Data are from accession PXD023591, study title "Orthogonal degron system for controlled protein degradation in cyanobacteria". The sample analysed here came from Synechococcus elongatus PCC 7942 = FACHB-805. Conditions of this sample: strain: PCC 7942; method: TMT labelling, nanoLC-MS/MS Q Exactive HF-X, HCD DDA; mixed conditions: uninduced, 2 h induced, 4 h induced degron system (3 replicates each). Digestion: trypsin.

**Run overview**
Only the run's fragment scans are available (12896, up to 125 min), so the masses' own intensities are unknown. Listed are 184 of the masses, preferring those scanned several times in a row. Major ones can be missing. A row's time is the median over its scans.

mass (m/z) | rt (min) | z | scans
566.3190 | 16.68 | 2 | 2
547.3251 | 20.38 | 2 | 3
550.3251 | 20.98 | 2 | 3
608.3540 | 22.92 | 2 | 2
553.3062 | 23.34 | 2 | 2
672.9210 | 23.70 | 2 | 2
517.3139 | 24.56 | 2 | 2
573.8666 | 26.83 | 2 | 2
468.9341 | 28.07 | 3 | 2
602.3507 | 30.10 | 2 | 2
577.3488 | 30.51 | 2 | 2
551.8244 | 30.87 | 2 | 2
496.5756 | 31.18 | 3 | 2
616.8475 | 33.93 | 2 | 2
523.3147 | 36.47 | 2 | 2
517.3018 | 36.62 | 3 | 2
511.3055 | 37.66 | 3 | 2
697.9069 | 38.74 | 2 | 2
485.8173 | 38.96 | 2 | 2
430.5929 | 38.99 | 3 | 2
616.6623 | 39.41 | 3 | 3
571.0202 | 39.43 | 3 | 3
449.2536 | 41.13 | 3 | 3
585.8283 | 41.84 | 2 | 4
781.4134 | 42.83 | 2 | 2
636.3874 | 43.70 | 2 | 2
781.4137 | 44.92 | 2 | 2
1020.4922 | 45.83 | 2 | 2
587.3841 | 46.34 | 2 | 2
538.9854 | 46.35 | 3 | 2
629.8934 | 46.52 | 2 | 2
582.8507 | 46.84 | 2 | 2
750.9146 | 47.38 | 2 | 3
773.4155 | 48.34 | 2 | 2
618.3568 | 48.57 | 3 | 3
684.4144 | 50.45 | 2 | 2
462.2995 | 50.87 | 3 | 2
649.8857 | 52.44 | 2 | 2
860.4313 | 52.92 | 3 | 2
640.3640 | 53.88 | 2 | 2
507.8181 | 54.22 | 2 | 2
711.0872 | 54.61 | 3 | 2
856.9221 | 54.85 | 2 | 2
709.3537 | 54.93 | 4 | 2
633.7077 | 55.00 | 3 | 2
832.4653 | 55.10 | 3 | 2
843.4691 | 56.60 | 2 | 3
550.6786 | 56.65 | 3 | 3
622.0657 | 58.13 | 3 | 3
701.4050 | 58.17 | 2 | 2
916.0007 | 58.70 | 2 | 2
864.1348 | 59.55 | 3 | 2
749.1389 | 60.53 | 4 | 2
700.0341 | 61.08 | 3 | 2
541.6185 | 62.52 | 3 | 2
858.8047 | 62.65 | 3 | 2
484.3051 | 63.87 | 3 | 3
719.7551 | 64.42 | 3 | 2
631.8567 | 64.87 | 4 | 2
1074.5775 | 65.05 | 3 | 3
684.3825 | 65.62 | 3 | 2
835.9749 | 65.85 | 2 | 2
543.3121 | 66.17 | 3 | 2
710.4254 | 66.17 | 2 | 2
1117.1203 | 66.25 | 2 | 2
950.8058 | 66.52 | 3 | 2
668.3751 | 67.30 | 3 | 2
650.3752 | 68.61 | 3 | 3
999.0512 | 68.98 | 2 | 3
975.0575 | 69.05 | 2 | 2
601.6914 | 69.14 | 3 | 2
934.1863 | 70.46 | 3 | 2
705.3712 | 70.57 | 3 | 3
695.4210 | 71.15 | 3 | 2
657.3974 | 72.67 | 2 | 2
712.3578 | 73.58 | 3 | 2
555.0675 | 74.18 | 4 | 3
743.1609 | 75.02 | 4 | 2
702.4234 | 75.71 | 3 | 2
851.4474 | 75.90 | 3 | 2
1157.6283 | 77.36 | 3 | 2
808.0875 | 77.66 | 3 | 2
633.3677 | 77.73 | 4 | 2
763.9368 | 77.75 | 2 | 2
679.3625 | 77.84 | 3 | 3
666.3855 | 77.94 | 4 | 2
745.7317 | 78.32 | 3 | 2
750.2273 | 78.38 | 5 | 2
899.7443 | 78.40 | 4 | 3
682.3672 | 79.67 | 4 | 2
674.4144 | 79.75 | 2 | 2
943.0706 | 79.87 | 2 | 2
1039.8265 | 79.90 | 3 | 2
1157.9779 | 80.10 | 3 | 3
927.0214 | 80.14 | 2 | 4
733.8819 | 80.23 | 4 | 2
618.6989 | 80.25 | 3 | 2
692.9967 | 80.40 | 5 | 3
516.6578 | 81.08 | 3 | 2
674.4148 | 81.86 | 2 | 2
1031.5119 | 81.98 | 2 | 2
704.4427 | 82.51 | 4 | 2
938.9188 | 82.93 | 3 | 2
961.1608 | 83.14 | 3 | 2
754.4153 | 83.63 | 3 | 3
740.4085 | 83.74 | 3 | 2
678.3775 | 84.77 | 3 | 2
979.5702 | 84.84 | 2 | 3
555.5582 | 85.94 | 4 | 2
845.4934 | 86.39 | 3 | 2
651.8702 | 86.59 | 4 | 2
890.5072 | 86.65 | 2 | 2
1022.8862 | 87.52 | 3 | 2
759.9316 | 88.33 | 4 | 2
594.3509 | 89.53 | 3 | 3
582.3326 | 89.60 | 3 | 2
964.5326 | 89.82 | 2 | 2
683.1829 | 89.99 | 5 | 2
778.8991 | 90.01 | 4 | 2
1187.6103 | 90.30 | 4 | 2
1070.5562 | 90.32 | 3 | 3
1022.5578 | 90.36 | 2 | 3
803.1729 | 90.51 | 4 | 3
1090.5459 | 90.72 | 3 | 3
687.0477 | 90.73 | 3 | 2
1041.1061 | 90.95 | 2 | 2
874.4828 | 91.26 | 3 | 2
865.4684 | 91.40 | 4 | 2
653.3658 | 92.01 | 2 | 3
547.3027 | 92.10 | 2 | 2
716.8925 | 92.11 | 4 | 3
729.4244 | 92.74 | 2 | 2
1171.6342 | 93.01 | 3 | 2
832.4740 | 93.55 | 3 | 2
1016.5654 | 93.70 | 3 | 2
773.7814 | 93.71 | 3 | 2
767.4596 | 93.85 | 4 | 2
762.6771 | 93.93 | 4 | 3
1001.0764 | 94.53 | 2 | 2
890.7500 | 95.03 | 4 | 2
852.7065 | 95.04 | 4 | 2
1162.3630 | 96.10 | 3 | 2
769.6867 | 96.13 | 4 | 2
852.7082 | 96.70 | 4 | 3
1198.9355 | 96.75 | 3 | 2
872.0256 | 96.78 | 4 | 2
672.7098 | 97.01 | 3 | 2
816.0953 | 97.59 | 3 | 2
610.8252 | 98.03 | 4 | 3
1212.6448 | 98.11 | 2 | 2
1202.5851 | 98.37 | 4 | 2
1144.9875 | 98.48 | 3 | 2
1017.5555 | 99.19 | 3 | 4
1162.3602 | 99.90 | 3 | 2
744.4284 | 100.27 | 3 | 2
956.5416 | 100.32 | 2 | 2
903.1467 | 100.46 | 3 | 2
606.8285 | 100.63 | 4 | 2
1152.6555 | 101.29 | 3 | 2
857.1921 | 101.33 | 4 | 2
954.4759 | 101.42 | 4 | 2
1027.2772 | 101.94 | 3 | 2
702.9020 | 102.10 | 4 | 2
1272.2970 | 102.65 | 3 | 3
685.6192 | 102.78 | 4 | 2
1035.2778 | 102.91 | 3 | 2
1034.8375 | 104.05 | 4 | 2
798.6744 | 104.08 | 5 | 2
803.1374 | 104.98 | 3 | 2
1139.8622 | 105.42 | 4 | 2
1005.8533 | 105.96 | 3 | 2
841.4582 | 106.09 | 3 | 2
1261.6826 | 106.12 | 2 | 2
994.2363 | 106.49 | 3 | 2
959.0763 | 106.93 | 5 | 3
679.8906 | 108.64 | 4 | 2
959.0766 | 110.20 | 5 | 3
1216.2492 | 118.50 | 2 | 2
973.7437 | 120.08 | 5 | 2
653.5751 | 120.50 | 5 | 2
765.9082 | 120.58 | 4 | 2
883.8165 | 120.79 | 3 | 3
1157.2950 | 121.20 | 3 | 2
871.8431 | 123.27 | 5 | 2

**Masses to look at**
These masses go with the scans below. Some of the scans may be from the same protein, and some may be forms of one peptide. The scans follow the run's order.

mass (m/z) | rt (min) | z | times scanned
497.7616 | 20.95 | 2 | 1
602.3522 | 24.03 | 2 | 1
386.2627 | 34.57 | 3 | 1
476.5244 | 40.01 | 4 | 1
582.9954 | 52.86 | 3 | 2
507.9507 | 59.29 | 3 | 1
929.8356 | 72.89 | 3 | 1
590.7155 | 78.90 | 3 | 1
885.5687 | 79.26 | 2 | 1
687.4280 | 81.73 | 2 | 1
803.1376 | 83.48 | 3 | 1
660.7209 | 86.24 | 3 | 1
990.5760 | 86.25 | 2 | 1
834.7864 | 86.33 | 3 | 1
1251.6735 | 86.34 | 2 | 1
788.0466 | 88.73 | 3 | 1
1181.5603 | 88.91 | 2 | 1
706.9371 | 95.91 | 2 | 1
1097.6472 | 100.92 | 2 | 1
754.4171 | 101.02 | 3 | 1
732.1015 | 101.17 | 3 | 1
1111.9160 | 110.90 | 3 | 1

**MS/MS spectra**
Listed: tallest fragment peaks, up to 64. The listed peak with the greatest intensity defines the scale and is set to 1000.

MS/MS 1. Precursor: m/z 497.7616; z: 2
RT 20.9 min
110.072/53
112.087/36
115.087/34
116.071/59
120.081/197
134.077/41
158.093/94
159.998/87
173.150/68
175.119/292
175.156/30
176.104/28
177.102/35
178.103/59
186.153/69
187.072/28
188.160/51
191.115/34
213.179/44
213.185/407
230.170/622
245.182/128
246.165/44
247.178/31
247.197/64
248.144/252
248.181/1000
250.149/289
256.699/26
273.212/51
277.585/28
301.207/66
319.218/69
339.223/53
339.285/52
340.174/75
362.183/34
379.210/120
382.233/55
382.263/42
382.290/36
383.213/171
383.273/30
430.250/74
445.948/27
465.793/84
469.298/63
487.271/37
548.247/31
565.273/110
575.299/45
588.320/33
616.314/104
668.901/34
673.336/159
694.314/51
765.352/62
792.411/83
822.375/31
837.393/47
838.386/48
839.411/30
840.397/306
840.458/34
Top candidate: (tmt)-AEGEGFR
Confidence: 0.99
From: Cold shock protein (Synpcc7942_1911, Q31LX8)
Fragment ions: 175.119 = y1 | 379.210 = y3 | 565.273 = y5 | 694.314 = y6 | 301.207 = b1 | 430.250 = b2 | 487.271 = b3 | 616.314 = b4 | 673.336 = b5 | 158.093 = y1-NH3 | 362.183 = y3-NH3 | 548.247 = y5-NH3 | 273.212 = a1 | 588.320 = a4 | 112.087 = imm. R-NH3 | 120.081 = imm. F | 230.170 = cleaved tag

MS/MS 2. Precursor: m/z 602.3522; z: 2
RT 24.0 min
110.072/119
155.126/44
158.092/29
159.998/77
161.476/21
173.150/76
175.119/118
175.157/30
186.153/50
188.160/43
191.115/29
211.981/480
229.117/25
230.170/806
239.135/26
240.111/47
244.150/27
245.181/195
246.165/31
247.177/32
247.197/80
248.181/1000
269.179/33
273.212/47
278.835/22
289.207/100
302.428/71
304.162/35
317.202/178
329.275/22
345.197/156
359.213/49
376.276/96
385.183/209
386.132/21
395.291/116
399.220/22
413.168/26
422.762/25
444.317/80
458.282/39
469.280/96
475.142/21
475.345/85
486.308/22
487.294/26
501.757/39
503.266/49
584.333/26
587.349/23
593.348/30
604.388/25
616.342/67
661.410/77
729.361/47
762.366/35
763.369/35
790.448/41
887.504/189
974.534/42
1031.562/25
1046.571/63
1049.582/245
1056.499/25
Top candidate: (tmt)-SPEGEVK(tmt)
Confidence: 0.90
From: Cold shock protein (Synpcc7942_1911, Q31LX8)
Fragment ions: 376.276 = y1 | 475.345 = y2 | 604.388 = y3 | 661.410 = y4 | 790.448 = y5 | 887.504 = y6 | 317.202 = b1 | 729.361 = b5 | 289.207 = a1 | 593.348 = precursor-H2O^2+ | 230.170 = cleaved tag

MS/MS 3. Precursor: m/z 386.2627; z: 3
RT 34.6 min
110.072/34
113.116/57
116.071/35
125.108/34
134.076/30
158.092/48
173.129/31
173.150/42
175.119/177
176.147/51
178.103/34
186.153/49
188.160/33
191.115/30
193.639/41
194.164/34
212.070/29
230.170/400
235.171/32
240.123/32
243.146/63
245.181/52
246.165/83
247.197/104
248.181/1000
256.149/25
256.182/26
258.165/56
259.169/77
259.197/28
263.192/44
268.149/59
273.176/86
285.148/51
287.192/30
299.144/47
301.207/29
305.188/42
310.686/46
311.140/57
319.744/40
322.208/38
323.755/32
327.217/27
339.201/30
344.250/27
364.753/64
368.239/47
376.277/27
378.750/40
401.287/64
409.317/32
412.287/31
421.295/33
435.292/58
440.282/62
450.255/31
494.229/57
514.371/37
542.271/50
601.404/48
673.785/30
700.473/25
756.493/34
Top candidate: (tmt)-RAVSLLIR
Confidence: 0.99
From: Cold shock protein (Synpcc7942_1911, Q31LX8)
Fragment ions: 175.119 = y1 | 401.287 = y3 | 514.371 = y4 | 601.404 = y5 | 301.207 = y5^2+ | 700.473 = y6 | 193.639 = b1^2+ | 322.208 = b4^2+ | 756.493 = b5 | 378.750 = b5^2+ | 435.292 = b6^2+ | 158.092 = y1-NH3 | 440.282 = b2-NH3 | 230.170 = cleaved tag

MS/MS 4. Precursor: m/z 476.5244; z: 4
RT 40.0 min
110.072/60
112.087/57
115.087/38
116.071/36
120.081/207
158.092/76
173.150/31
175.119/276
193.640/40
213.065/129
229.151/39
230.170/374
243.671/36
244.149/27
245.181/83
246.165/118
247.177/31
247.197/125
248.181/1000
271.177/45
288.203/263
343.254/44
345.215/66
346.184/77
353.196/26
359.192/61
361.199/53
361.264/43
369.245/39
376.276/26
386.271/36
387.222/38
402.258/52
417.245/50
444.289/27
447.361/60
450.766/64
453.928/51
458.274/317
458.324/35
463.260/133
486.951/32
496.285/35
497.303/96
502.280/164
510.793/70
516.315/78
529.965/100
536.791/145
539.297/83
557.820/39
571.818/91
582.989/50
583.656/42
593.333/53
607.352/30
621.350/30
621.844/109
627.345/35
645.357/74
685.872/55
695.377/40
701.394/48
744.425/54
Top candidate: (tmt)-RQFGLGDRVEVEIR
Confidence: 0.99
From: Cold shock protein (Synpcc7942_1911, Q31LX8)
Fragment ions: 175.119 = y1 | 288.203 = y2 | 417.245 = y3 | 516.315 = y4 | 645.357 = y5 | 744.425 = y6 | 450.766 = y7^2+ | 536.791 = y9^2+ | 593.333 = y10^2+ | 621.844 = y11^2+ | 695.377 = y12^2+ | 386.271 = b1 | 193.640 = b1^2+ | 502.280 = b7^2+ | 387.222 = b8^3+ | 463.260 = b10^3+ | 496.285 = b11^3+ | 539.297 = b12^3+ | 158.092 = y1-NH3 | 271.177 = y2-NH3 | 627.345 = y5-H2O | 497.303 = b2-NH3 | 701.394 = b4-NH3 | 571.818 = b8-NH3^2+ | 621.350 = b9-NH3^2+ | 685.872 = b10-NH3^2+ | 112.087 = imm. R-NH3 | 120.081 = imm. F | 230.170 = cleaved tag

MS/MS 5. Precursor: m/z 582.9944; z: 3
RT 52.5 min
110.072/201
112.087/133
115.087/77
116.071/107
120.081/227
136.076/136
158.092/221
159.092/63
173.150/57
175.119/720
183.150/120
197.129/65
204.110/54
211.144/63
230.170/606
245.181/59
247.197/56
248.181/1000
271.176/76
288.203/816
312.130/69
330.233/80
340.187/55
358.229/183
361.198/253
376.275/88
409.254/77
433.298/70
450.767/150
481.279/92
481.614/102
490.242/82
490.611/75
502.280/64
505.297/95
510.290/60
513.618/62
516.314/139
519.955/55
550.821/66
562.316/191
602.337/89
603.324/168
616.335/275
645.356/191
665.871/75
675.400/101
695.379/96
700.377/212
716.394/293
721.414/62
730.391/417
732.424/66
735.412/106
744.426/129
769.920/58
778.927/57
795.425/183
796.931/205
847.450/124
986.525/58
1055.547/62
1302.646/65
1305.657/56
Relative to scan 4, the neutral mass is about 156.11 Da lighter. Shared peaks include that scan's y1, y2, y4, y5, y6, y7^2+ and y12^2+.
Top candidate: (tmt)-QFGLGDRVEVEIR
Confidence: 0.99
From: Cold shock protein (Synpcc7942_1911, Q31LX8)
Fragment ions: 175.119 = y1 | 288.203 = y2 | 516.314 = y4 | 645.356 = y5 | 744.426 = y6 | 450.767 = y7^2+ | 695.379 = y12^2+ | 358.229 = b1 | 505.297 = b2 | 562.316 = b3 | 675.400 = b4 | 732.424 = b5 | 847.450 = b6 | 502.280 = b7^2+ | 616.335 = b9^2+ | 665.871 = b10^2+ | 730.391 = b11^2+ | 158.092 = y1-NH3 | 271.176 = y2-NH3 | 1055.547 = y9-NH3 | 986.525 = b7-NH3 | 330.233 = a1 | 112.087 = imm. R-NH3 | 120.081 = imm. F | 230.170 = cleaved tag

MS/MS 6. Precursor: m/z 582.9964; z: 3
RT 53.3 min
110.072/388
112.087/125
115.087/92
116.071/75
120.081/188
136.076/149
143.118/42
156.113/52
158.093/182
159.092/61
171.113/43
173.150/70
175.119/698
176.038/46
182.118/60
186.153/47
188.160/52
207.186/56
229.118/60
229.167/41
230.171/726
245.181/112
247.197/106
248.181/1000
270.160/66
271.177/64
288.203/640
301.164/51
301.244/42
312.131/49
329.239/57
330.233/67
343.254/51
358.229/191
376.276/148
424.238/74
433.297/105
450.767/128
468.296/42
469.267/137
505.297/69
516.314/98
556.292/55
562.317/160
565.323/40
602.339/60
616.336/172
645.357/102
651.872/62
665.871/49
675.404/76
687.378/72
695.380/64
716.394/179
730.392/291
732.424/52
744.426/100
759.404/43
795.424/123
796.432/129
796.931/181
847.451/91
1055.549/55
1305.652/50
The same precursor as scan 5. Recurring here: scan 5's b11^2+, y1, y2, y4, y5, y6, y7^2+ and y12^2+.
Top candidate: (tmt)-QFGLGDRVEVEIR
Confidence: 0.99
From: Cold shock protein (Synpcc7942_1911, Q31LX8)
Fragment ions: 175.119 = y1 | 288.203 = y2 | 516.314 = y4 | 645.357 = y5 | 744.426 = y6 | 450.767 = y7^2+ | 695.380 = y12^2+ | 358.229 = b1 | 505.297 = b2 | 562.317 = b3 | 675.404 = b4 | 732.424 = b5 | 847.451 = b6 | 616.336 = b9^2+ | 665.871 = b10^2+ | 730.392 = b11^2+ | 158.093 = y1-NH3 | 271.177 = y2-NH3 | 1055.549 = y9-NH3 | 330.233 = a1 | 143.118 = int(GL-CO) | 171.113 = int(GL) | 229.118 = int(VE) | 112.087 = imm. R-NH3 | 120.081 = imm. F | 230.171 = cleaved tag

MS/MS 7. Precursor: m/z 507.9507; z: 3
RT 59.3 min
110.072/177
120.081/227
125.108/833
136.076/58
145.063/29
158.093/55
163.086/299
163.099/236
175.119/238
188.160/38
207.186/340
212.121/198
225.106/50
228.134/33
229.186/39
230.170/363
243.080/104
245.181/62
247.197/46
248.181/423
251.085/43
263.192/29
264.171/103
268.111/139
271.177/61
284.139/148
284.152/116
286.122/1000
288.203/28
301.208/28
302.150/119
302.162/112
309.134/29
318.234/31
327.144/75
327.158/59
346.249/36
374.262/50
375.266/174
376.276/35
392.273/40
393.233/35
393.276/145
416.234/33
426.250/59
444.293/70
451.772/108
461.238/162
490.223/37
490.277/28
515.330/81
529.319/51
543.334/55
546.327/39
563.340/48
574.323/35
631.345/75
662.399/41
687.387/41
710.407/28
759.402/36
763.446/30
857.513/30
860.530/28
Top candidate: (tmt)-AC(cam)IGQTFAGVIR
Confidence: 0.99
From: Cold shock protein (Synpcc7942_1911, Q31LX8)
Fragment ions: 175.119 = y1 | 288.203 = y2 | 444.293 = y4 | 515.330 = y5 | 662.399 = y6 | 763.446 = y7 | 301.208 = b1 | 461.238 = b2 | 574.323 = b3 | 631.345 = b4 | 759.402 = b5 | 158.093 = y1-NH3 | 271.177 = y2-NH3 | 546.327 = a3 | 120.081 = imm. F | 230.170 = cleaved tag

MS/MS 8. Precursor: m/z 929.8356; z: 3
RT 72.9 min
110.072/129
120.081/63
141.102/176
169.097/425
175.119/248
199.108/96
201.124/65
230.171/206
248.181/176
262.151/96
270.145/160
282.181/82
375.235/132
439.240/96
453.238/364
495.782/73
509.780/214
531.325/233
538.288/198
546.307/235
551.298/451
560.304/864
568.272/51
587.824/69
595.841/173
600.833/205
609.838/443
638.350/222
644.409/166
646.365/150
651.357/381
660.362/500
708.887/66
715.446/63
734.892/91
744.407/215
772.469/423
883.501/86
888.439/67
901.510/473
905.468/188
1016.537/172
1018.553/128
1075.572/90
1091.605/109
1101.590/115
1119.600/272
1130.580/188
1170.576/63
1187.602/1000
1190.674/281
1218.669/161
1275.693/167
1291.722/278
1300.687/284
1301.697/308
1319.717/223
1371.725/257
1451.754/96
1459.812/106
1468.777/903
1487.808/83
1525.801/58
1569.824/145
Top candidate: (tmt)-ERGGFELTVTPAIGNDEGALGVISR
Confidence: 0.99
From: Cold shock protein (Synpcc7942_1911, Q31LX8)
Fragment ions: 175.119 = y1 | 262.151 = y2 | 375.235 = y3 | 531.325 = y5 | 644.409 = y6 | 715.446 = y7 | 772.469 = y8 | 901.510 = y9 | 1016.537 = y10 | 1130.580 = y11 | 1187.602 = y12 | 1300.687 = y13 | 1371.725 = y14 | 1468.777 = y15 | 734.892 = y15^2+ | 1569.824 = y16 | 905.468 = b6 | 453.238 = b6^2+ | 1018.553 = b7 | 509.780 = b7^2+ | 1119.600 = b8 | 560.304 = b8^2+ | 1218.669 = b9 | 609.838 = b9^2+ | 1319.717 = b10 | 660.362 = b10^2+ | 708.887 = b11^2+ | 1487.808 = b12 | 744.407 = b12^2+ | 883.501 = y9-H2O | 1170.576 = y12-NH3 | 1451.754 = y15-NH3 | 888.439 = b6-NH3 | 1101.590 = b8-H2O | 551.298 = b8-H2O^2+ | 600.833 = b9-H2O^2+ | 1301.697 = b10-H2O | 651.357 = b10-H2O^2+ | 1091.605 = a8 | 1190.674 = a9 | 1291.722 = a10 | 1459.812 = a12 | 141.102 = int(PA-CO) | 169.097 = int(PA) | 199.108 = int(TP) | 201.124 = int(TV) | 270.145 = int(TPA) | 282.181 = int(PAI) | 568.272 = int(PAIGND) | 120.081 = imm. F | 230.171 = cleaved tag

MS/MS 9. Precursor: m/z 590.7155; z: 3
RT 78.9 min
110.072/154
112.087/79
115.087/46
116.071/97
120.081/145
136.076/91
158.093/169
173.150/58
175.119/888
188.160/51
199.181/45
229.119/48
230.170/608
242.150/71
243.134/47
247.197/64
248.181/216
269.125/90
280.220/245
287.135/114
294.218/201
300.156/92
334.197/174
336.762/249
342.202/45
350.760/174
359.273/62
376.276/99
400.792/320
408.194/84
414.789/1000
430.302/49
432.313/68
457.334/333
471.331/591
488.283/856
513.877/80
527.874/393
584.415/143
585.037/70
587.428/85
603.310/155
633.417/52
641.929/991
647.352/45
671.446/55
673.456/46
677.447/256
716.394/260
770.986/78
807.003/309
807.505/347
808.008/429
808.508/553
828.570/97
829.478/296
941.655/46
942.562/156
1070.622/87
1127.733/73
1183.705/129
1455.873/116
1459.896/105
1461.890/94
Top candidate: (tmt)-K(tmt)LQIILDALER
Confidence: 0.99
From: Cold shock protein (Synpcc7942_1911, Q31LX8)
Fragment ions: 175.119 = y1 | 488.283 = y4 | 603.310 = y5 | 716.394 = y6 | 829.478 = y7 | 942.562 = y8 | 1070.622 = y9 | 1183.705 = y10 | 587.428 = b1 | 294.218 = b1^2+ | 350.760 = b2^2+ | 828.570 = b3 | 414.789 = b3^2+ | 941.655 = b4 | 471.331 = b4^2+ | 527.874 = b5^2+ | 584.415 = b6^2+ | 641.929 = b7^2+ | 677.447 = b8^2+ | 158.093 = y1-NH3 | 287.135 = y2-NH3 | 633.417 = b7-NH3^2+ | 585.037 = precursor-NH3^3+ | 229.119 = int(LD) | 242.150 = int(LQ) | 243.134 = int(LE) | 300.156 = int(LDA) | 342.202 = int(ILD) | 112.087 = imm. R-NH3 | 230.170 = cleaved tag

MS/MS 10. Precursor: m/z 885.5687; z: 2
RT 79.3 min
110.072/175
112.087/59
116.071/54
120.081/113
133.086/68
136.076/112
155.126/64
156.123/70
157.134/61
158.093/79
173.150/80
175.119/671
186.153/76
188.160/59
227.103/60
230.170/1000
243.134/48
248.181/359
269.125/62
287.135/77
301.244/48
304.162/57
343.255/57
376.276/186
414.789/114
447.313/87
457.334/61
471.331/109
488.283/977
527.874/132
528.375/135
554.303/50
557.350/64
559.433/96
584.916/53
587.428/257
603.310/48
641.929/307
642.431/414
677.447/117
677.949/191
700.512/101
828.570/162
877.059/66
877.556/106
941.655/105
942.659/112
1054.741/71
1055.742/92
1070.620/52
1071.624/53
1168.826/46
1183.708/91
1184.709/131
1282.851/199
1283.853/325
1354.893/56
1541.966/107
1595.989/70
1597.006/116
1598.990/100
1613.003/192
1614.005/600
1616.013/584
Same neutral mass as scan 9, in a different charge state and at about the same time. Recurring here: that scan's b5^2+, b7^2+, b8^2+, y1, y4, y5, y9 and y10.
Top candidate: (tmt)-K(tmt)LQIILDALER
Confidence: 0.99
From: Cold shock protein (Synpcc7942_1911, Q31LX8)
Fragment ions: 175.119 = y1 | 304.162 = y2 | 488.283 = y4 | 603.310 = y5 | 1070.620 = y9 | 1183.708 = y10 | 587.428 = b1 | 700.512 = b2 | 828.570 = b3 | 941.655 = b4 | 1054.741 = b5 | 527.874 = b5^2+ | 1282.851 = b7 | 641.929 = b7^2+ | 677.447 = b8^2+ | 158.093 = y1-NH3 | 287.135 = y2-NH3 | 559.433 = a1 | 877.059 = precursor-NH3^2+ | 112.087 = imm. R-NH3 | 230.170 = cleaved tag | 528.375 = b5^2+ 13C | 642.431 = b7^2+ 13C | 677.949 = b8^2+ 13C | 877.556 = precursor-NH3^2+ 13C | 942.659 = b4 13C | 1055.742 = b5 13C | 1071.624 = y9 13C | 1184.709 = y10 13C

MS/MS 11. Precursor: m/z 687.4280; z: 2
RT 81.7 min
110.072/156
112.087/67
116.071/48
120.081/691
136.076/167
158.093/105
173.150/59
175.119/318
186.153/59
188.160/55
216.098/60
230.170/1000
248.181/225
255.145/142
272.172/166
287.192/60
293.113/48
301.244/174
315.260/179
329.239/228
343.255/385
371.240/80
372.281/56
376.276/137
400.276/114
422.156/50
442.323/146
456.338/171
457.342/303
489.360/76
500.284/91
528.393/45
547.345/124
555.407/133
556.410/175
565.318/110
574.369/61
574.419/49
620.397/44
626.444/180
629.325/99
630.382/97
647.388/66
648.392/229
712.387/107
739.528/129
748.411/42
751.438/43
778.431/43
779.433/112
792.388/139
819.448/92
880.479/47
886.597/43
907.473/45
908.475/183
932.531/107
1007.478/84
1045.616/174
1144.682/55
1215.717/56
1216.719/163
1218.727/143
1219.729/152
Top candidate: (tmt)-VILALFQQGR
Confidence: 0.99
From: Cold shock protein (Synpcc7942_1911, Q31LX8)
Fragment ions: 175.119 = y1 | 748.411 = y6 | 819.448 = y7 | 932.531 = y8 | 1045.616 = y9 | 329.239 = b1 | 442.323 = b2 | 555.407 = b3 | 626.444 = b4 | 739.528 = b5 | 886.597 = b6 | 158.093 = y1-NH3 | 301.244 = a1 | 112.087 = imm. R-NH3 | 120.081 = imm. F | 230.170 = cleaved tag
Probably mixed in: (tmt)-GIFTMEFSQYEEVPR, charge 3, m/z 688.01; its peaks: 272.172 = y2 | 371.240 = y3 | 400.276 = b2 | 500.284 = y4 | 547.345 = b3 | 629.325 = y5 | 648.392 = b4 | 779.433 = b5 | 792.388 = y6 | 908.475 = b6 | 1007.478 = y8

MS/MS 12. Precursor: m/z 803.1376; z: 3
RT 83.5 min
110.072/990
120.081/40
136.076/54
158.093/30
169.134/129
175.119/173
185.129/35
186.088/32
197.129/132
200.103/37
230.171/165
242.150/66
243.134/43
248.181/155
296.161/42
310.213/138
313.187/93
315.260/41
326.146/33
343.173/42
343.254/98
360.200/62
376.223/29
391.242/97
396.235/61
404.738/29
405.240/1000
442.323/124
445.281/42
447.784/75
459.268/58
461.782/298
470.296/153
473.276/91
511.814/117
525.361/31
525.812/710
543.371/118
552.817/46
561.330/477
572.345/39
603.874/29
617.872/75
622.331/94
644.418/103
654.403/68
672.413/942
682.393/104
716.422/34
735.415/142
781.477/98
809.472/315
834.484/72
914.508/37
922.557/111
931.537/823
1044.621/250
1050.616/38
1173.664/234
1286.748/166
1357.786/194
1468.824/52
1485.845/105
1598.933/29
Top candidate: (tmt)-LVTEHLQALELPVLYVGQR
Confidence: 0.99
From: Cold shock protein (Synpcc7942_1911, Q31LX8)
Fragment ions: 175.119 = y1 | 360.200 = y3 | 459.268 = y4 | 622.331 = y5 | 735.415 = y6 | 834.484 = y7 | 931.537 = y8 | 1044.621 = y9 | 1173.664 = y10 | 1286.748 = y11 | 1357.786 = y12 | 1485.845 = y13 | 1598.933 = y14 | 343.254 = b1 | 442.323 = b2 | 543.371 = b3 | 672.413 = b4 | 809.472 = b5 | 405.240 = b5^2+ | 922.557 = b6 | 461.782 = b6^2+ | 1050.616 = b7 | 525.812 = b7^2+ | 561.330 = b8^2+ | 617.872 = b9^2+ | 682.393 = b10^2+ | 158.093 = y1-NH3 | 343.173 = y3-NH3 | 914.508 = y8-NH3 | 1468.824 = y13-NH3 | 525.361 = b3-H2O | 654.403 = b4-H2O | 396.235 = b5-H2O^2+ | 552.817 = b8-NH3^2+ | 315.260 = a1 | 644.418 = a4 | 781.477 = a5 | 169.134 = int(PV-CO) | 185.129 = int(AL) | 186.088 = int(GQ) | 197.129 = int(PV) | 200.103 = int(QA) | 242.150 = int(LQ) | 243.134 = int(LE) | 310.213 = int(LPV) | 313.187 = int(LQA) | 376.223 = int(VLY) | 473.276 = int(PVLY) | 572.345 = int(PVLYV) | 110.072 = imm. H | 136.076 = imm. Y | 230.171 = cleaved tag

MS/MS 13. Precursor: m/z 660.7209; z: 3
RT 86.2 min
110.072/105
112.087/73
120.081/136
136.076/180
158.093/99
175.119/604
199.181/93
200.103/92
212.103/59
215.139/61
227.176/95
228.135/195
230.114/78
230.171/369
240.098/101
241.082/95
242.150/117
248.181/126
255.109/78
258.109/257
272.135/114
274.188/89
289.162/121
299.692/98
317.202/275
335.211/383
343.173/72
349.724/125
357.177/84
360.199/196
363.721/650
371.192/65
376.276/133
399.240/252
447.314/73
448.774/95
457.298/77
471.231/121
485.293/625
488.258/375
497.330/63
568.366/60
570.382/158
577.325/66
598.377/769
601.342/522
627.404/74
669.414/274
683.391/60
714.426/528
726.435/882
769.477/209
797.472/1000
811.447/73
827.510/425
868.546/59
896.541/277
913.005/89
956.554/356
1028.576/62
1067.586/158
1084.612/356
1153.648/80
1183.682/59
Top candidate: (tmt)-SPAIAGAVQEILIQANR
Confidence: 0.99
From: Cold shock protein (Synpcc7942_1911, Q31LX8)
Fragment ions: 175.119 = y1 | 289.162 = y2 | 360.199 = y3 | 488.258 = y4 | 601.342 = y5 | 714.426 = y6 | 827.510 = y7 | 956.554 = y8 | 1084.612 = y9 | 1183.682 = y10 | 317.202 = b1 | 485.293 = b3 | 598.377 = b4 | 669.414 = b5 | 726.435 = b6 | 797.472 = b7 | 896.541 = b8 | 1153.648 = b10 | 158.093 = y1-NH3 | 272.135 = y2-NH3 | 343.173 = y3-NH3 | 471.231 = y4-NH3 | 1067.586 = y9-NH3 | 457.298 = a3 | 570.382 = a4 | 769.477 = a7 | 868.546 = a8 | 199.181 = int(IL-CO) | 200.103 = int(QA) | 227.176 = int(IL) | 228.135 = int(VQ) | 230.114 = int(QE-CO) | 240.098 = int(QE-H2O) | 242.150 = int(IQ) | 258.109 = int(QE) | 357.177 = int(VQE) | 371.192 = int(QEI) | 112.087 = imm. R-NH3 | 230.171 = cleaved tag

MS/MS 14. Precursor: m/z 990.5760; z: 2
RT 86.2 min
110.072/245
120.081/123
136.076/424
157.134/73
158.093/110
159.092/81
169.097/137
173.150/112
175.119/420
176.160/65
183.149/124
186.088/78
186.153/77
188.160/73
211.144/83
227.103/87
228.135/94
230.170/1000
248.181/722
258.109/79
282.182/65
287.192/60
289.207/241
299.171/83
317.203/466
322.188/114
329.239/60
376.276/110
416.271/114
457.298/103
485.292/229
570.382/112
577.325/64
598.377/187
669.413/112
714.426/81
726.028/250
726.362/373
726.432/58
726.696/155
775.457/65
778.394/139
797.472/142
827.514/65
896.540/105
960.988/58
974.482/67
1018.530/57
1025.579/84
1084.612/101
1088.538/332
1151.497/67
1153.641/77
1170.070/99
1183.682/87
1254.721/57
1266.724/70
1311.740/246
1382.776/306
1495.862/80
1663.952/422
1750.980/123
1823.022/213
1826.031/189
Same neutral mass as scan 13, in a different charge state and at about the same time. Shared peaks include that scan's b7, b8, b10, y1, y6, y7, y9 and y10.
Top candidate: (tmt)-SPAIAGAVQEILIQANR
Confidence: 0.99
From: Cold shock protein (Synpcc7942_1911, Q31LX8)
Fragment ions: 175.119 = y1 | 714.426 = y6 | 827.514 = y7 | 1084.612 = y9 | 1183.682 = y10 | 1254.721 = y11 | 1311.740 = y12 | 1382.776 = y13 | 1495.862 = y14 | 1663.952 = y16 | 317.203 = b1 | 485.292 = b3 | 598.377 = b4 | 669.413 = b5 | 726.432 = b6 | 797.472 = b7 | 896.540 = b8 | 1153.641 = b10 | 1266.724 = b11 | 158.093 = y1-NH3 | 289.207 = a1 | 457.298 = a3 | 570.382 = a4 | 228.135 = int(GAV) | 282.182 = int(PAI) | 299.171 = int(AVQ) | 230.170 = cleaved tag

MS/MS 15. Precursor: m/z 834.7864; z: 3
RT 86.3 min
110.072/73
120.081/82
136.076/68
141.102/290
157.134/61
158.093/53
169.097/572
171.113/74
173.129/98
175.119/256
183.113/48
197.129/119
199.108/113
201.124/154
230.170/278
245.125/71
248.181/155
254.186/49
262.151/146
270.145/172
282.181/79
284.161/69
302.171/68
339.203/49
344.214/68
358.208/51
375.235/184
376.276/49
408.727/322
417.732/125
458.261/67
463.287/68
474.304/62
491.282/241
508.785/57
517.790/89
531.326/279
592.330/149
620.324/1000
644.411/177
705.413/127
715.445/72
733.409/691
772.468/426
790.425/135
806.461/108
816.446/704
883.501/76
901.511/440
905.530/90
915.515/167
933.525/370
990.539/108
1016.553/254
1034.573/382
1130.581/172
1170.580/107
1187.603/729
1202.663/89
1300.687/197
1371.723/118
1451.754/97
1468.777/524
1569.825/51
Against scan 8, this peptide measures about 285.15 Da lighter. Shared peaks include scan 8's y8, y9, y11, y12, y13, y14, y15 and y16. Moved by the same mass: that scan's b6 to 620.324 (b4 here), b7 to 733.409 (b5 here), b9 to 933.525 (b7 here), b10 to 1034.573 (b8 here), b12 to 1202.663 (b10 here).
Top candidate: (tmt)-GGFELTVTPAIGNDEGALGVISR
Confidence: 0.99
From: Cold shock protein (Synpcc7942_1911, Q31LX8)
Fragment ions: 175.119 = y1 | 262.151 = y2 | 375.235 = y3 | 474.304 = y4 | 531.326 = y5 | 644.411 = y6 | 715.445 = y7 | 772.468 = y8 | 901.511 = y9 | 1130.581 = y11 | 1187.603 = y12 | 1300.687 = y13 | 1371.723 = y14 | 1468.777 = y15 | 1569.825 = y16 | 344.214 = b2 | 491.282 = b3 | 620.324 = b4 | 733.409 = b5 | 933.525 = b7 | 1034.573 = b8 | 1202.663 = b10 | 158.093 = y1-NH3 | 245.125 = y2-NH3 | 358.208 = y3-NH3 | 883.501 = y9-H2O | 1170.580 = y12-NH3 | 1451.754 = y15-NH3 | 816.446 = b6-H2O | 915.515 = b7-H2O | 463.287 = a3 | 592.330 = a4 | 705.413 = a5 | 905.530 = a7 | 141.102 = int(PA-CO) | 169.097 = int(PA) | 171.113 = int(IG) | 173.129 = int(TV-CO) | 183.113 = int(TV-H2O) | 199.108 = int(TP) | 201.124 = int(TV) | 270.145 = int(TPA) | 282.181 = int(PAI) | 284.161 = int(TVT-H2O) | 302.171 = int(TVT) | 339.203 = int(PAIG) | 120.081 = imm. F | 230.170 = cleaved tag

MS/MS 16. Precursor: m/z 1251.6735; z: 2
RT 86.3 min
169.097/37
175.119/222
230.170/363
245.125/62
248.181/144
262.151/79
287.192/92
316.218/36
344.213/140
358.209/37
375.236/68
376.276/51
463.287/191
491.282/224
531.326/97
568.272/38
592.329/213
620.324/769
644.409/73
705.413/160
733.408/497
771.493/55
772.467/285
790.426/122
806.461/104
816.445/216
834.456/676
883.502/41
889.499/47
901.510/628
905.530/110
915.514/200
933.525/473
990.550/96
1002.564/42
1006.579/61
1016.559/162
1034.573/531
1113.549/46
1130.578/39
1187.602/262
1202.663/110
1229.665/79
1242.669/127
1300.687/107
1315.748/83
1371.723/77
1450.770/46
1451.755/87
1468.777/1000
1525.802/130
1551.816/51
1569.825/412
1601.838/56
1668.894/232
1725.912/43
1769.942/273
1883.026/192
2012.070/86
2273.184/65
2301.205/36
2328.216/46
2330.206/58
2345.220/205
Same neutral mass as scan 15, at another charge and at about the same time. Shared peaks include scan 15's y8, y9, y11, y12, y13, y14, y15 and y16.
Top candidate: (tmt)-GGFELTVTPAIGNDEGALGVISR
Confidence: 0.99
From: Cold shock protein (Synpcc7942_1911, Q31LX8)
Fragment ions: 175.119 = y1 | 262.151 = y2 | 375.236 = y3 | 531.326 = y5 | 644.409 = y6 | 772.467 = y8 | 901.510 = y9 | 1130.578 = y11 | 1187.602 = y12 | 1300.687 = y13 | 1371.723 = y14 | 1468.777 = y15 | 1569.825 = y16 | 1668.894 = y17 | 1769.942 = y18 | 1883.026 = y19 | 2012.070 = y20 | 287.192 = b1 | 344.213 = b2 | 491.282 = b3 | 620.324 = b4 | 733.408 = b5 | 834.456 = b6 | 933.525 = b7 | 1034.573 = b8 | 1202.663 = b10 | 1315.748 = b11 | 1601.838 = b14 | 2328.216 = b22 | 245.125 = y2-NH3 | 358.209 = y3-NH3 | 883.502 = y9-H2O | 1113.549 = y11-NH3 | 1450.770 = y15-H2O | 1451.755 = y15-NH3 | 1551.816 = y16-H2O | 816.445 = b6-H2O | 915.514 = b7-H2O | 1016.559 = b8-H2O | 316.218 = a2 | 463.287 = a3 | 592.329 = a4 | 705.413 = a5 | 806.461 = a6 | 905.530 = a7 | 1006.579 = a8 | 1242.669 = precursor-H2O^2+ | 169.097 = int(PA) | 568.272 = int(PAIGND) | 230.170 = cleaved tag

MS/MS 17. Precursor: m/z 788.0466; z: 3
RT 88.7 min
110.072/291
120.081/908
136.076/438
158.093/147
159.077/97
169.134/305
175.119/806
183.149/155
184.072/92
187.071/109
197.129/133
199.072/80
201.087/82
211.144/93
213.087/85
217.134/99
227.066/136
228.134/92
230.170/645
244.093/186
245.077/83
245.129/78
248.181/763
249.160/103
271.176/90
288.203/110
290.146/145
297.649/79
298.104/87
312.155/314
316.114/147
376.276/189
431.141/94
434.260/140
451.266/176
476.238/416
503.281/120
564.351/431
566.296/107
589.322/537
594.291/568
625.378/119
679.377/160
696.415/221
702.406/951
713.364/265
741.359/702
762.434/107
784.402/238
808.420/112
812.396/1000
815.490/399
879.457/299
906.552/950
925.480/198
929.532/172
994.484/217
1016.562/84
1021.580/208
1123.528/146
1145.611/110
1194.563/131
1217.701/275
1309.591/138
Top candidate: (tmt)-GFC(cam)FAIQDAEDAEDIYIR
Confidence: 0.99
From: Cold shock protein (Synpcc7942_1911, Q31LX8)
Fragment ions: 175.119 = y1 | 288.203 = y2 | 451.266 = y3 | 564.351 = y4 | 679.377 = y5 | 808.420 = y6 | 879.457 = y7 | 994.484 = y8 | 1123.528 = y9 | 1194.563 = y10 | 1309.591 = y11 | 434.260 = b2 | 594.291 = b3 | 741.359 = b4 | 812.396 = b5 | 925.480 = b6 | 158.093 = y1-NH3 | 271.176 = y2-NH3 | 566.296 = a3 | 713.364 = a4 | 784.402 = a5 | 159.077 = int(DA-CO) | 187.071 = int(DA) | 201.087 = int(AE) | 227.066 = int(ED-H2O) | 244.093 = int(QD) | 245.077 = int(ED) | 298.104 = int(DAE-H2O) | 316.114 = int(DAE) | 431.141 = int(DAED) | 120.081 = imm. F | 136.076 = imm. Y | 230.170 = cleaved tag
Probably mixed in: (tmt)-MDILINSEPVDPLATIVHR, charge 3, m/z 788.11; its peaks: 476.238 = b2 | 589.322 = b3 | 625.378 = y5 | 696.415 = y6 | 702.406 = b4 | 815.490 = b5 | 906.552 = y8 | 929.532 = b6 | 1016.562 = b7 | 1021.580 = y9 | 1145.611 = b8 | 1217.701 = y11

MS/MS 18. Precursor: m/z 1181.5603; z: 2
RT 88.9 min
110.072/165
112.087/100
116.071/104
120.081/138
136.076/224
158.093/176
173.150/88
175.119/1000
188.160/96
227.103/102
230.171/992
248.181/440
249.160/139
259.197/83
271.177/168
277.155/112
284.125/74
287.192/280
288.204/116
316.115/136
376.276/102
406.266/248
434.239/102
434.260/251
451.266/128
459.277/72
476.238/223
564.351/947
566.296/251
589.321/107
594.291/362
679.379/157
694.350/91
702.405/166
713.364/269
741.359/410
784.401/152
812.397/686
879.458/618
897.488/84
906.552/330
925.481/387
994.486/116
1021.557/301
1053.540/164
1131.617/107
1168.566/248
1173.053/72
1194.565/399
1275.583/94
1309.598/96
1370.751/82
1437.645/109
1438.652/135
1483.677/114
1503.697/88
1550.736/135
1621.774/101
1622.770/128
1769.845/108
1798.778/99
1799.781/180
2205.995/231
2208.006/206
The same neutral mass as scan 17, at another charge and at about the same time. The peaks in common include scan 17's y2, y3, y4, y5, y7, y8, y10 and y11.
Top candidate: (tmt)-GFC(cam)FAIQDAEDAEDIYIR
Confidence: 0.99
From: Cold shock protein (Synpcc7942_1911, Q31LX8)
Fragment ions: 175.119 = y1 | 288.204 = y2 | 451.266 = y3 | 564.351 = y4 | 679.379 = y5 | 879.458 = y7 | 994.486 = y8 | 1194.565 = y10 | 1309.598 = y11 | 1437.645 = y12 | 1550.736 = y13 | 1621.774 = y14 | 287.192 = b1 | 434.260 = b2 | 594.291 = b3 | 741.359 = b4 | 812.397 = b5 | 925.481 = b6 | 1053.540 = b7 | 1168.566 = b8 | 1483.677 = b11 | 1798.778 = b14 | 158.093 = y1-NH3 | 271.177 = y2-NH3 | 434.239 = y3-NH3 | 259.197 = a1 | 406.266 = a2 | 566.296 = a3 | 713.364 = a4 | 784.401 = a5 | 897.488 = a6 | 1173.053 = precursor-NH3^2+ | 249.160 = int(IY-CO) | 277.155 = int(IY) | 316.115 = int(DAE) | 112.087 = imm. R-NH3 | 120.081 = imm. F | 136.076 = imm. Y | 230.171 = cleaved tag | 1438.652 = y12 13C | 1622.770 = y14 13C | 1799.781 = b14 13C

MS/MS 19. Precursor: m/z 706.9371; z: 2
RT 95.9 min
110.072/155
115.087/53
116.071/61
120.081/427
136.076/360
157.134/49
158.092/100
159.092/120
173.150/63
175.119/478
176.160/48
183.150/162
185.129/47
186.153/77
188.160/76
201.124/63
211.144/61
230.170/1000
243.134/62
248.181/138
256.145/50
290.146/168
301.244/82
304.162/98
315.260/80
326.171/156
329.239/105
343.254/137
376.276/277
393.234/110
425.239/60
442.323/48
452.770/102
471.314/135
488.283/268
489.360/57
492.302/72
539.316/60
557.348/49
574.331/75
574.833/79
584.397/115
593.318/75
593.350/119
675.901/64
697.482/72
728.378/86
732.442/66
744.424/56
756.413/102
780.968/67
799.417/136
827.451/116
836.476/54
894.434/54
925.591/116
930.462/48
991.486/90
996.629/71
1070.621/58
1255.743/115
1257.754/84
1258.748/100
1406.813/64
Compared with scan 10, this peptide measures about 357.26 Da lighter. Shared peaks include that scan's y1, y2, y4 and y9. Shifted by that mass: scan 10's b2 to 343.254 (b1 here), b3 to 471.314 (b2 here), b4 to 584.397 (b3 here), b5 to 697.482 (b4 here), b7 to 925.591 (b6 here).
Top candidate: (tmt)-LQIILDALER
Confidence: 0.99
From: Cold shock protein (Synpcc7942_1911, Q31LX8)
Fragment ions: 175.119 = y1 | 304.162 = y2 | 488.283 = y4 | 1070.621 = y9 | 343.254 = b1 | 471.314 = b2 | 584.397 = b3 | 697.482 = b4 | 925.591 = b6 | 996.629 = b7 | 158.092 = y1-NH3 | 315.260 = a1 | 230.170 = cleaved tag

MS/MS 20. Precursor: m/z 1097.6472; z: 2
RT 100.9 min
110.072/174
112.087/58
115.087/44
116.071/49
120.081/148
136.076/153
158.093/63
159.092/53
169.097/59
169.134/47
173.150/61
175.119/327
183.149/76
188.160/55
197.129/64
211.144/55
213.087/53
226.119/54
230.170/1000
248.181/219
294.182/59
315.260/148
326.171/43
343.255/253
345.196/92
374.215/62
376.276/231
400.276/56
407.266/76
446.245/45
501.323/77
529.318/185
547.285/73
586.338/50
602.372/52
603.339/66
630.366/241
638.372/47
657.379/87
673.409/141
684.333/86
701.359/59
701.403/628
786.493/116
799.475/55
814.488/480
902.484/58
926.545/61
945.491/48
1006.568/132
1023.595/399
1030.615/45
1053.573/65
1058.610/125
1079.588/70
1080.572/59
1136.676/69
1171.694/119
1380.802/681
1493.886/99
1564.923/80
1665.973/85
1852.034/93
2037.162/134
Top candidate: (tmt)-LGETALPFLPPVLTQGVGR
Confidence: 0.99
From: Cold shock protein (Synpcc7942_1911, Q31LX8)
Fragment ions: 175.119 = y1 | 926.545 = y9 | 1023.595 = y10 | 1136.676 = y11 | 1380.802 = y13 | 1493.886 = y14 | 1564.923 = y15 | 1665.973 = y16 | 1852.034 = y18 | 343.255 = b1 | 400.276 = b2 | 529.318 = b3 | 630.366 = b4 | 701.403 = b5 | 814.488 = b6 | 1058.610 = b8 | 1171.694 = b9 | 158.093 = y1-NH3 | 1006.568 = y10-NH3 | 315.260 = a1 | 501.323 = a3 | 602.372 = a4 | 673.409 = a5 | 786.493 = a6 | 1030.615 = a8 | 169.134 = int(PV-CO) | 183.149 = int(LP-CO) | 197.129 = int(PV) | 211.144 = int(LP) | 294.182 = int(PPV) | 407.266 = int(LPPV) | 112.087 = imm. R-NH3 | 120.081 = imm. F | 230.170 = cleaved tag

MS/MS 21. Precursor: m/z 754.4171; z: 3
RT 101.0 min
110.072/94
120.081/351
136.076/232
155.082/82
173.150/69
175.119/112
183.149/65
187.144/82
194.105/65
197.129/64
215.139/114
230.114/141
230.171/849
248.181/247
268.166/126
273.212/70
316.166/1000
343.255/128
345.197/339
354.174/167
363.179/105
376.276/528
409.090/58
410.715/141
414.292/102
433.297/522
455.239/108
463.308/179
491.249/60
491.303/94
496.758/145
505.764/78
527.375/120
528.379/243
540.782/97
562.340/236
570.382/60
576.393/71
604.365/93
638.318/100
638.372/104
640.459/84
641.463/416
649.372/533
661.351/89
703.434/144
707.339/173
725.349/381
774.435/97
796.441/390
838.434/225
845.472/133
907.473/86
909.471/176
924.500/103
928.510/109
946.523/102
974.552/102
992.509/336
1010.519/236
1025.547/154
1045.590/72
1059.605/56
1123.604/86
Top candidate: (tmt)-M(ox)NFSIATLLTQFSEGK(tmt)
Confidence: 0.99
From: Cold shock protein (Synpcc7942_1911, Q31LX8)
Fragment ions: 376.276 = y1 | 433.297 = y2 | 562.340 = y3 | 649.372 = y4 | 796.441 = y5 | 924.500 = y6 | 1025.547 = y7 | 491.249 = b2 | 638.318 = b3 | 725.349 = b4 | 838.434 = b5 | 909.471 = b6 | 1010.519 = b7 | 1123.604 = b8 | 907.473 = y6-NH3 | 661.351 = b4-CH4SO | 707.339 = b4-H2O | 774.435 = b5-CH4SO | 845.472 = b6-CH4SO | 946.523 = b7-CH4SO | 992.509 = b7-H2O | 1059.605 = b8-CH4SO | 120.081 = imm. F | 230.171 = cleaved tag

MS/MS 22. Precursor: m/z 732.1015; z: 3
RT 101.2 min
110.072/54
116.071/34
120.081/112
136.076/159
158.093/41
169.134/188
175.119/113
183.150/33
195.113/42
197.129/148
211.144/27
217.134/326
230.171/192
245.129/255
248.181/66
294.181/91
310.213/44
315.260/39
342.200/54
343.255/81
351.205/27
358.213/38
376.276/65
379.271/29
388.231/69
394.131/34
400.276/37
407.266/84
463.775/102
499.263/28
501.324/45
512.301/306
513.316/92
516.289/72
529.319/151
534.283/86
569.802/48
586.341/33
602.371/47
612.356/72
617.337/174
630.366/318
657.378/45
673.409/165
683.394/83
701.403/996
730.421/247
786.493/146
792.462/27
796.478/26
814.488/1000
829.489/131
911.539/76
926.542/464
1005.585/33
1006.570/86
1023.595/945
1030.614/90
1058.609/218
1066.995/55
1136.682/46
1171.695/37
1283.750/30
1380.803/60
Same neutral mass as scan 20, in a different charge state and at about the same time. Recurring here: scan 20's b6, b8, b9, y1, y9, y10, y11 and y13.
Top candidate: (tmt)-LGETALPFLPPVLTQGVGR
Confidence: 0.99
From: Cold shock protein (Synpcc7942_1911, Q31LX8)
Fragment ions: 175.119 = y1 | 388.231 = y4 | 516.289 = y5 | 617.337 = y6 | 730.421 = y7 | 829.489 = y8 | 926.542 = y9 | 463.775 = y9^2+ | 1023.595 = y10 | 512.301 = y10^2+ | 1136.682 = y11 | 1283.750 = y12 | 1380.803 = y13 | 343.255 = b1 | 400.276 = b2 | 529.319 = b3 | 630.366 = b4 | 701.403 = b5 | 814.488 = b6 | 911.539 = b7 | 1058.609 = b8 | 1171.695 = b9 | 158.093 = y1-NH3 | 499.263 = y5-NH3 | 1005.585 = y10-H2O | 1006.570 = y10-NH3 | 612.356 = b4-H2O | 683.394 = b5-H2O | 796.478 = b6-H2O | 315.260 = a1 | 501.324 = a3 | 602.371 = a4 | 673.409 = a5 | 786.493 = a6 | 1030.614 = a8 | 169.134 = int(PV-CO) | 183.150 = int(LP-CO) | 195.113 = int(PP) | 197.129 = int(PV) | 211.144 = int(LP) | 217.134 = int(PF-CO) | 245.129 = int(PF) | 294.181 = int(PPV) | 310.213 = int(PVL) | 358.213 = int(LPF) | 407.266 = int(LPPV) | 120.081 = imm. F | 230.171 = cleaved tag

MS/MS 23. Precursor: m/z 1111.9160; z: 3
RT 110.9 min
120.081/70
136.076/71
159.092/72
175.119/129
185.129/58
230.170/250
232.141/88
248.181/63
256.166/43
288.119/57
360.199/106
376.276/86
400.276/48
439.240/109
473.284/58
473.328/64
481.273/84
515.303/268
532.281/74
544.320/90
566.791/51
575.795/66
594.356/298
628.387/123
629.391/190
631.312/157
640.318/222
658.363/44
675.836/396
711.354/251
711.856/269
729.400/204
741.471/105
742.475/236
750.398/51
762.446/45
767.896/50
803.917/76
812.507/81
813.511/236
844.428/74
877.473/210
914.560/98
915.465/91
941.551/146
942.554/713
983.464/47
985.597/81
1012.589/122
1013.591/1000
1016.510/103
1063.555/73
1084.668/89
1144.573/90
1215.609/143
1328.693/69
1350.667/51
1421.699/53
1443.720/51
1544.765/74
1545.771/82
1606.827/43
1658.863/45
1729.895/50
Top candidate: (tmt)-HNLPADWSEAAIAALTDLAQTADANAIQGR
Confidence: 0.90
From: Cold shock protein (Synpcc7942_1911, Q31LX8)
Fragment ions: 175.119 = y1 | 232.141 = y2 | 360.199 = y3 | 473.284 = y4 | 544.320 = y5 | 658.363 = y6 | 729.400 = y7 | 844.428 = y8 | 915.465 = y9 | 1016.510 = y10 | 1144.573 = y11 | 1215.609 = y12 | 1328.693 = y13 | 1443.720 = y14 | 1544.765 = y15 | 481.273 = b2 | 594.356 = b3 | 762.446 = b5 | 877.473 = b6 | 439.240 = b6^2+ | 1063.555 = b7 | 532.281 = b7^2+ | 575.795 = b8^2+ | 640.318 = b9^2+ | 1350.667 = b10 | 675.836 = b10^2+ | 1421.699 = b11 | 711.354 = b11^2+ | 767.896 = b12^2+ | 566.791 = b8-H2O^2+ | 631.312 = b9-H2O^2+ | 1658.863 = b14-H2O | 185.129 = int(AI) | 256.166 = int(AAI) | 288.119 = int(SEA) | 159.092 = imm. W | 230.170 = cleaved tag | 711.856 = b11^2+ 13C | 1545.771 = y15 13C

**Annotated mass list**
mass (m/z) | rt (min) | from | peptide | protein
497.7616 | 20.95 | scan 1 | (tmt)-AEGEGFR | Cold shock protein (Q31LX8)
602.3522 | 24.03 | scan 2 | (tmt)-SPEGEVK(tmt) | Cold shock protein (Q31LX8)
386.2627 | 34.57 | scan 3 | (tmt)-RAVSLLIR | Cold shock protein (Q31LX8)
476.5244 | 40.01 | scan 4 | (tmt)-RQFGLGDRVEVEIR | Cold shock protein (Q31LX8)
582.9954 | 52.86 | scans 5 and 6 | (tmt)-QFGLGDRVEVEIR | Cold shock protein (Q31LX8)
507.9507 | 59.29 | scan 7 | (tmt)-AC(cam)IGQTFAGVIR | Cold shock protein (Q31LX8)
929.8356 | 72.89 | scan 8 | (tmt)-ERGGFELTVTPAIGNDEGALGVISR | Cold shock protein (Q31LX8)
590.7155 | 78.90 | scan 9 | (tmt)-K(tmt)LQIILDALER | Cold shock protein (Q31LX8)
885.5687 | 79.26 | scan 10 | (tmt)-K(tmt)LQIILDALER | Cold shock protein (Q31LX8)
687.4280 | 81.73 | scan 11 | (tmt)-VILALFQQGR | Cold shock protein (Q31LX8)
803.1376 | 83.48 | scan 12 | (tmt)-LVTEHLQALELPVLYVGQR | Cold shock protein (Q31LX8)
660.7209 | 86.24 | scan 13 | (tmt)-SPAIAGAVQEILIQANR | Cold shock protein (Q31LX8)
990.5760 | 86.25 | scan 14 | (tmt)-SPAIAGAVQEILIQANR | Cold shock protein (Q31LX8)
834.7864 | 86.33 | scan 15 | (tmt)-GGFELTVTPAIGNDEGALGVISR | Cold shock protein (Q31LX8)
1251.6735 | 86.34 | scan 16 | (tmt)-GGFELTVTPAIGNDEGALGVISR | Cold shock protein (Q31LX8)
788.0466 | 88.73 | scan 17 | (tmt)-GFC(cam)FAIQDAEDAEDIYIR | Cold shock protein (Q31LX8)
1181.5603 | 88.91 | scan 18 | (tmt)-GFC(cam)FAIQDAEDAEDIYIR | Cold shock protein (Q31LX8)
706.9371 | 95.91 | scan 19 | (tmt)-LQIILDALER | Cold shock protein (Q31LX8)
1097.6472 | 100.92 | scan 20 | (tmt)-LGETALPFLPPVLTQGVGR | Cold shock protein (Q31LX8)
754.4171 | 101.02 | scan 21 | (tmt)-M(ox)NFSIATLLTQFSEGK(tmt) | Cold shock protein (Q31LX8)
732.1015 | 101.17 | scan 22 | (tmt)-LGETALPFLPPVLTQGVGR | Cold shock protein (Q31LX8)
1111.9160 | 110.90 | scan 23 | (tmt)-HNLPADWSEAAIAALTDLAQTADANAIQGR | Cold shock protein (Q31LX8)

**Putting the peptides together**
- Scans 1, 2, 3, 4, 5, 6, 7, 8, 9, 10, 11, 12, 13, 14, 15, 16, 17, 18, 19, 20, 21, 22 and 23: 17 peptides of Cold shock protein (Synpcc7942_1911, Q31LX8). These scans cover residues 1-16, 37-47, 77-94, 120-126, 144-150, 218-247, 312-330, 338-345, 406-466, 563-572, 643-654 and 700-713 of its 745 residues.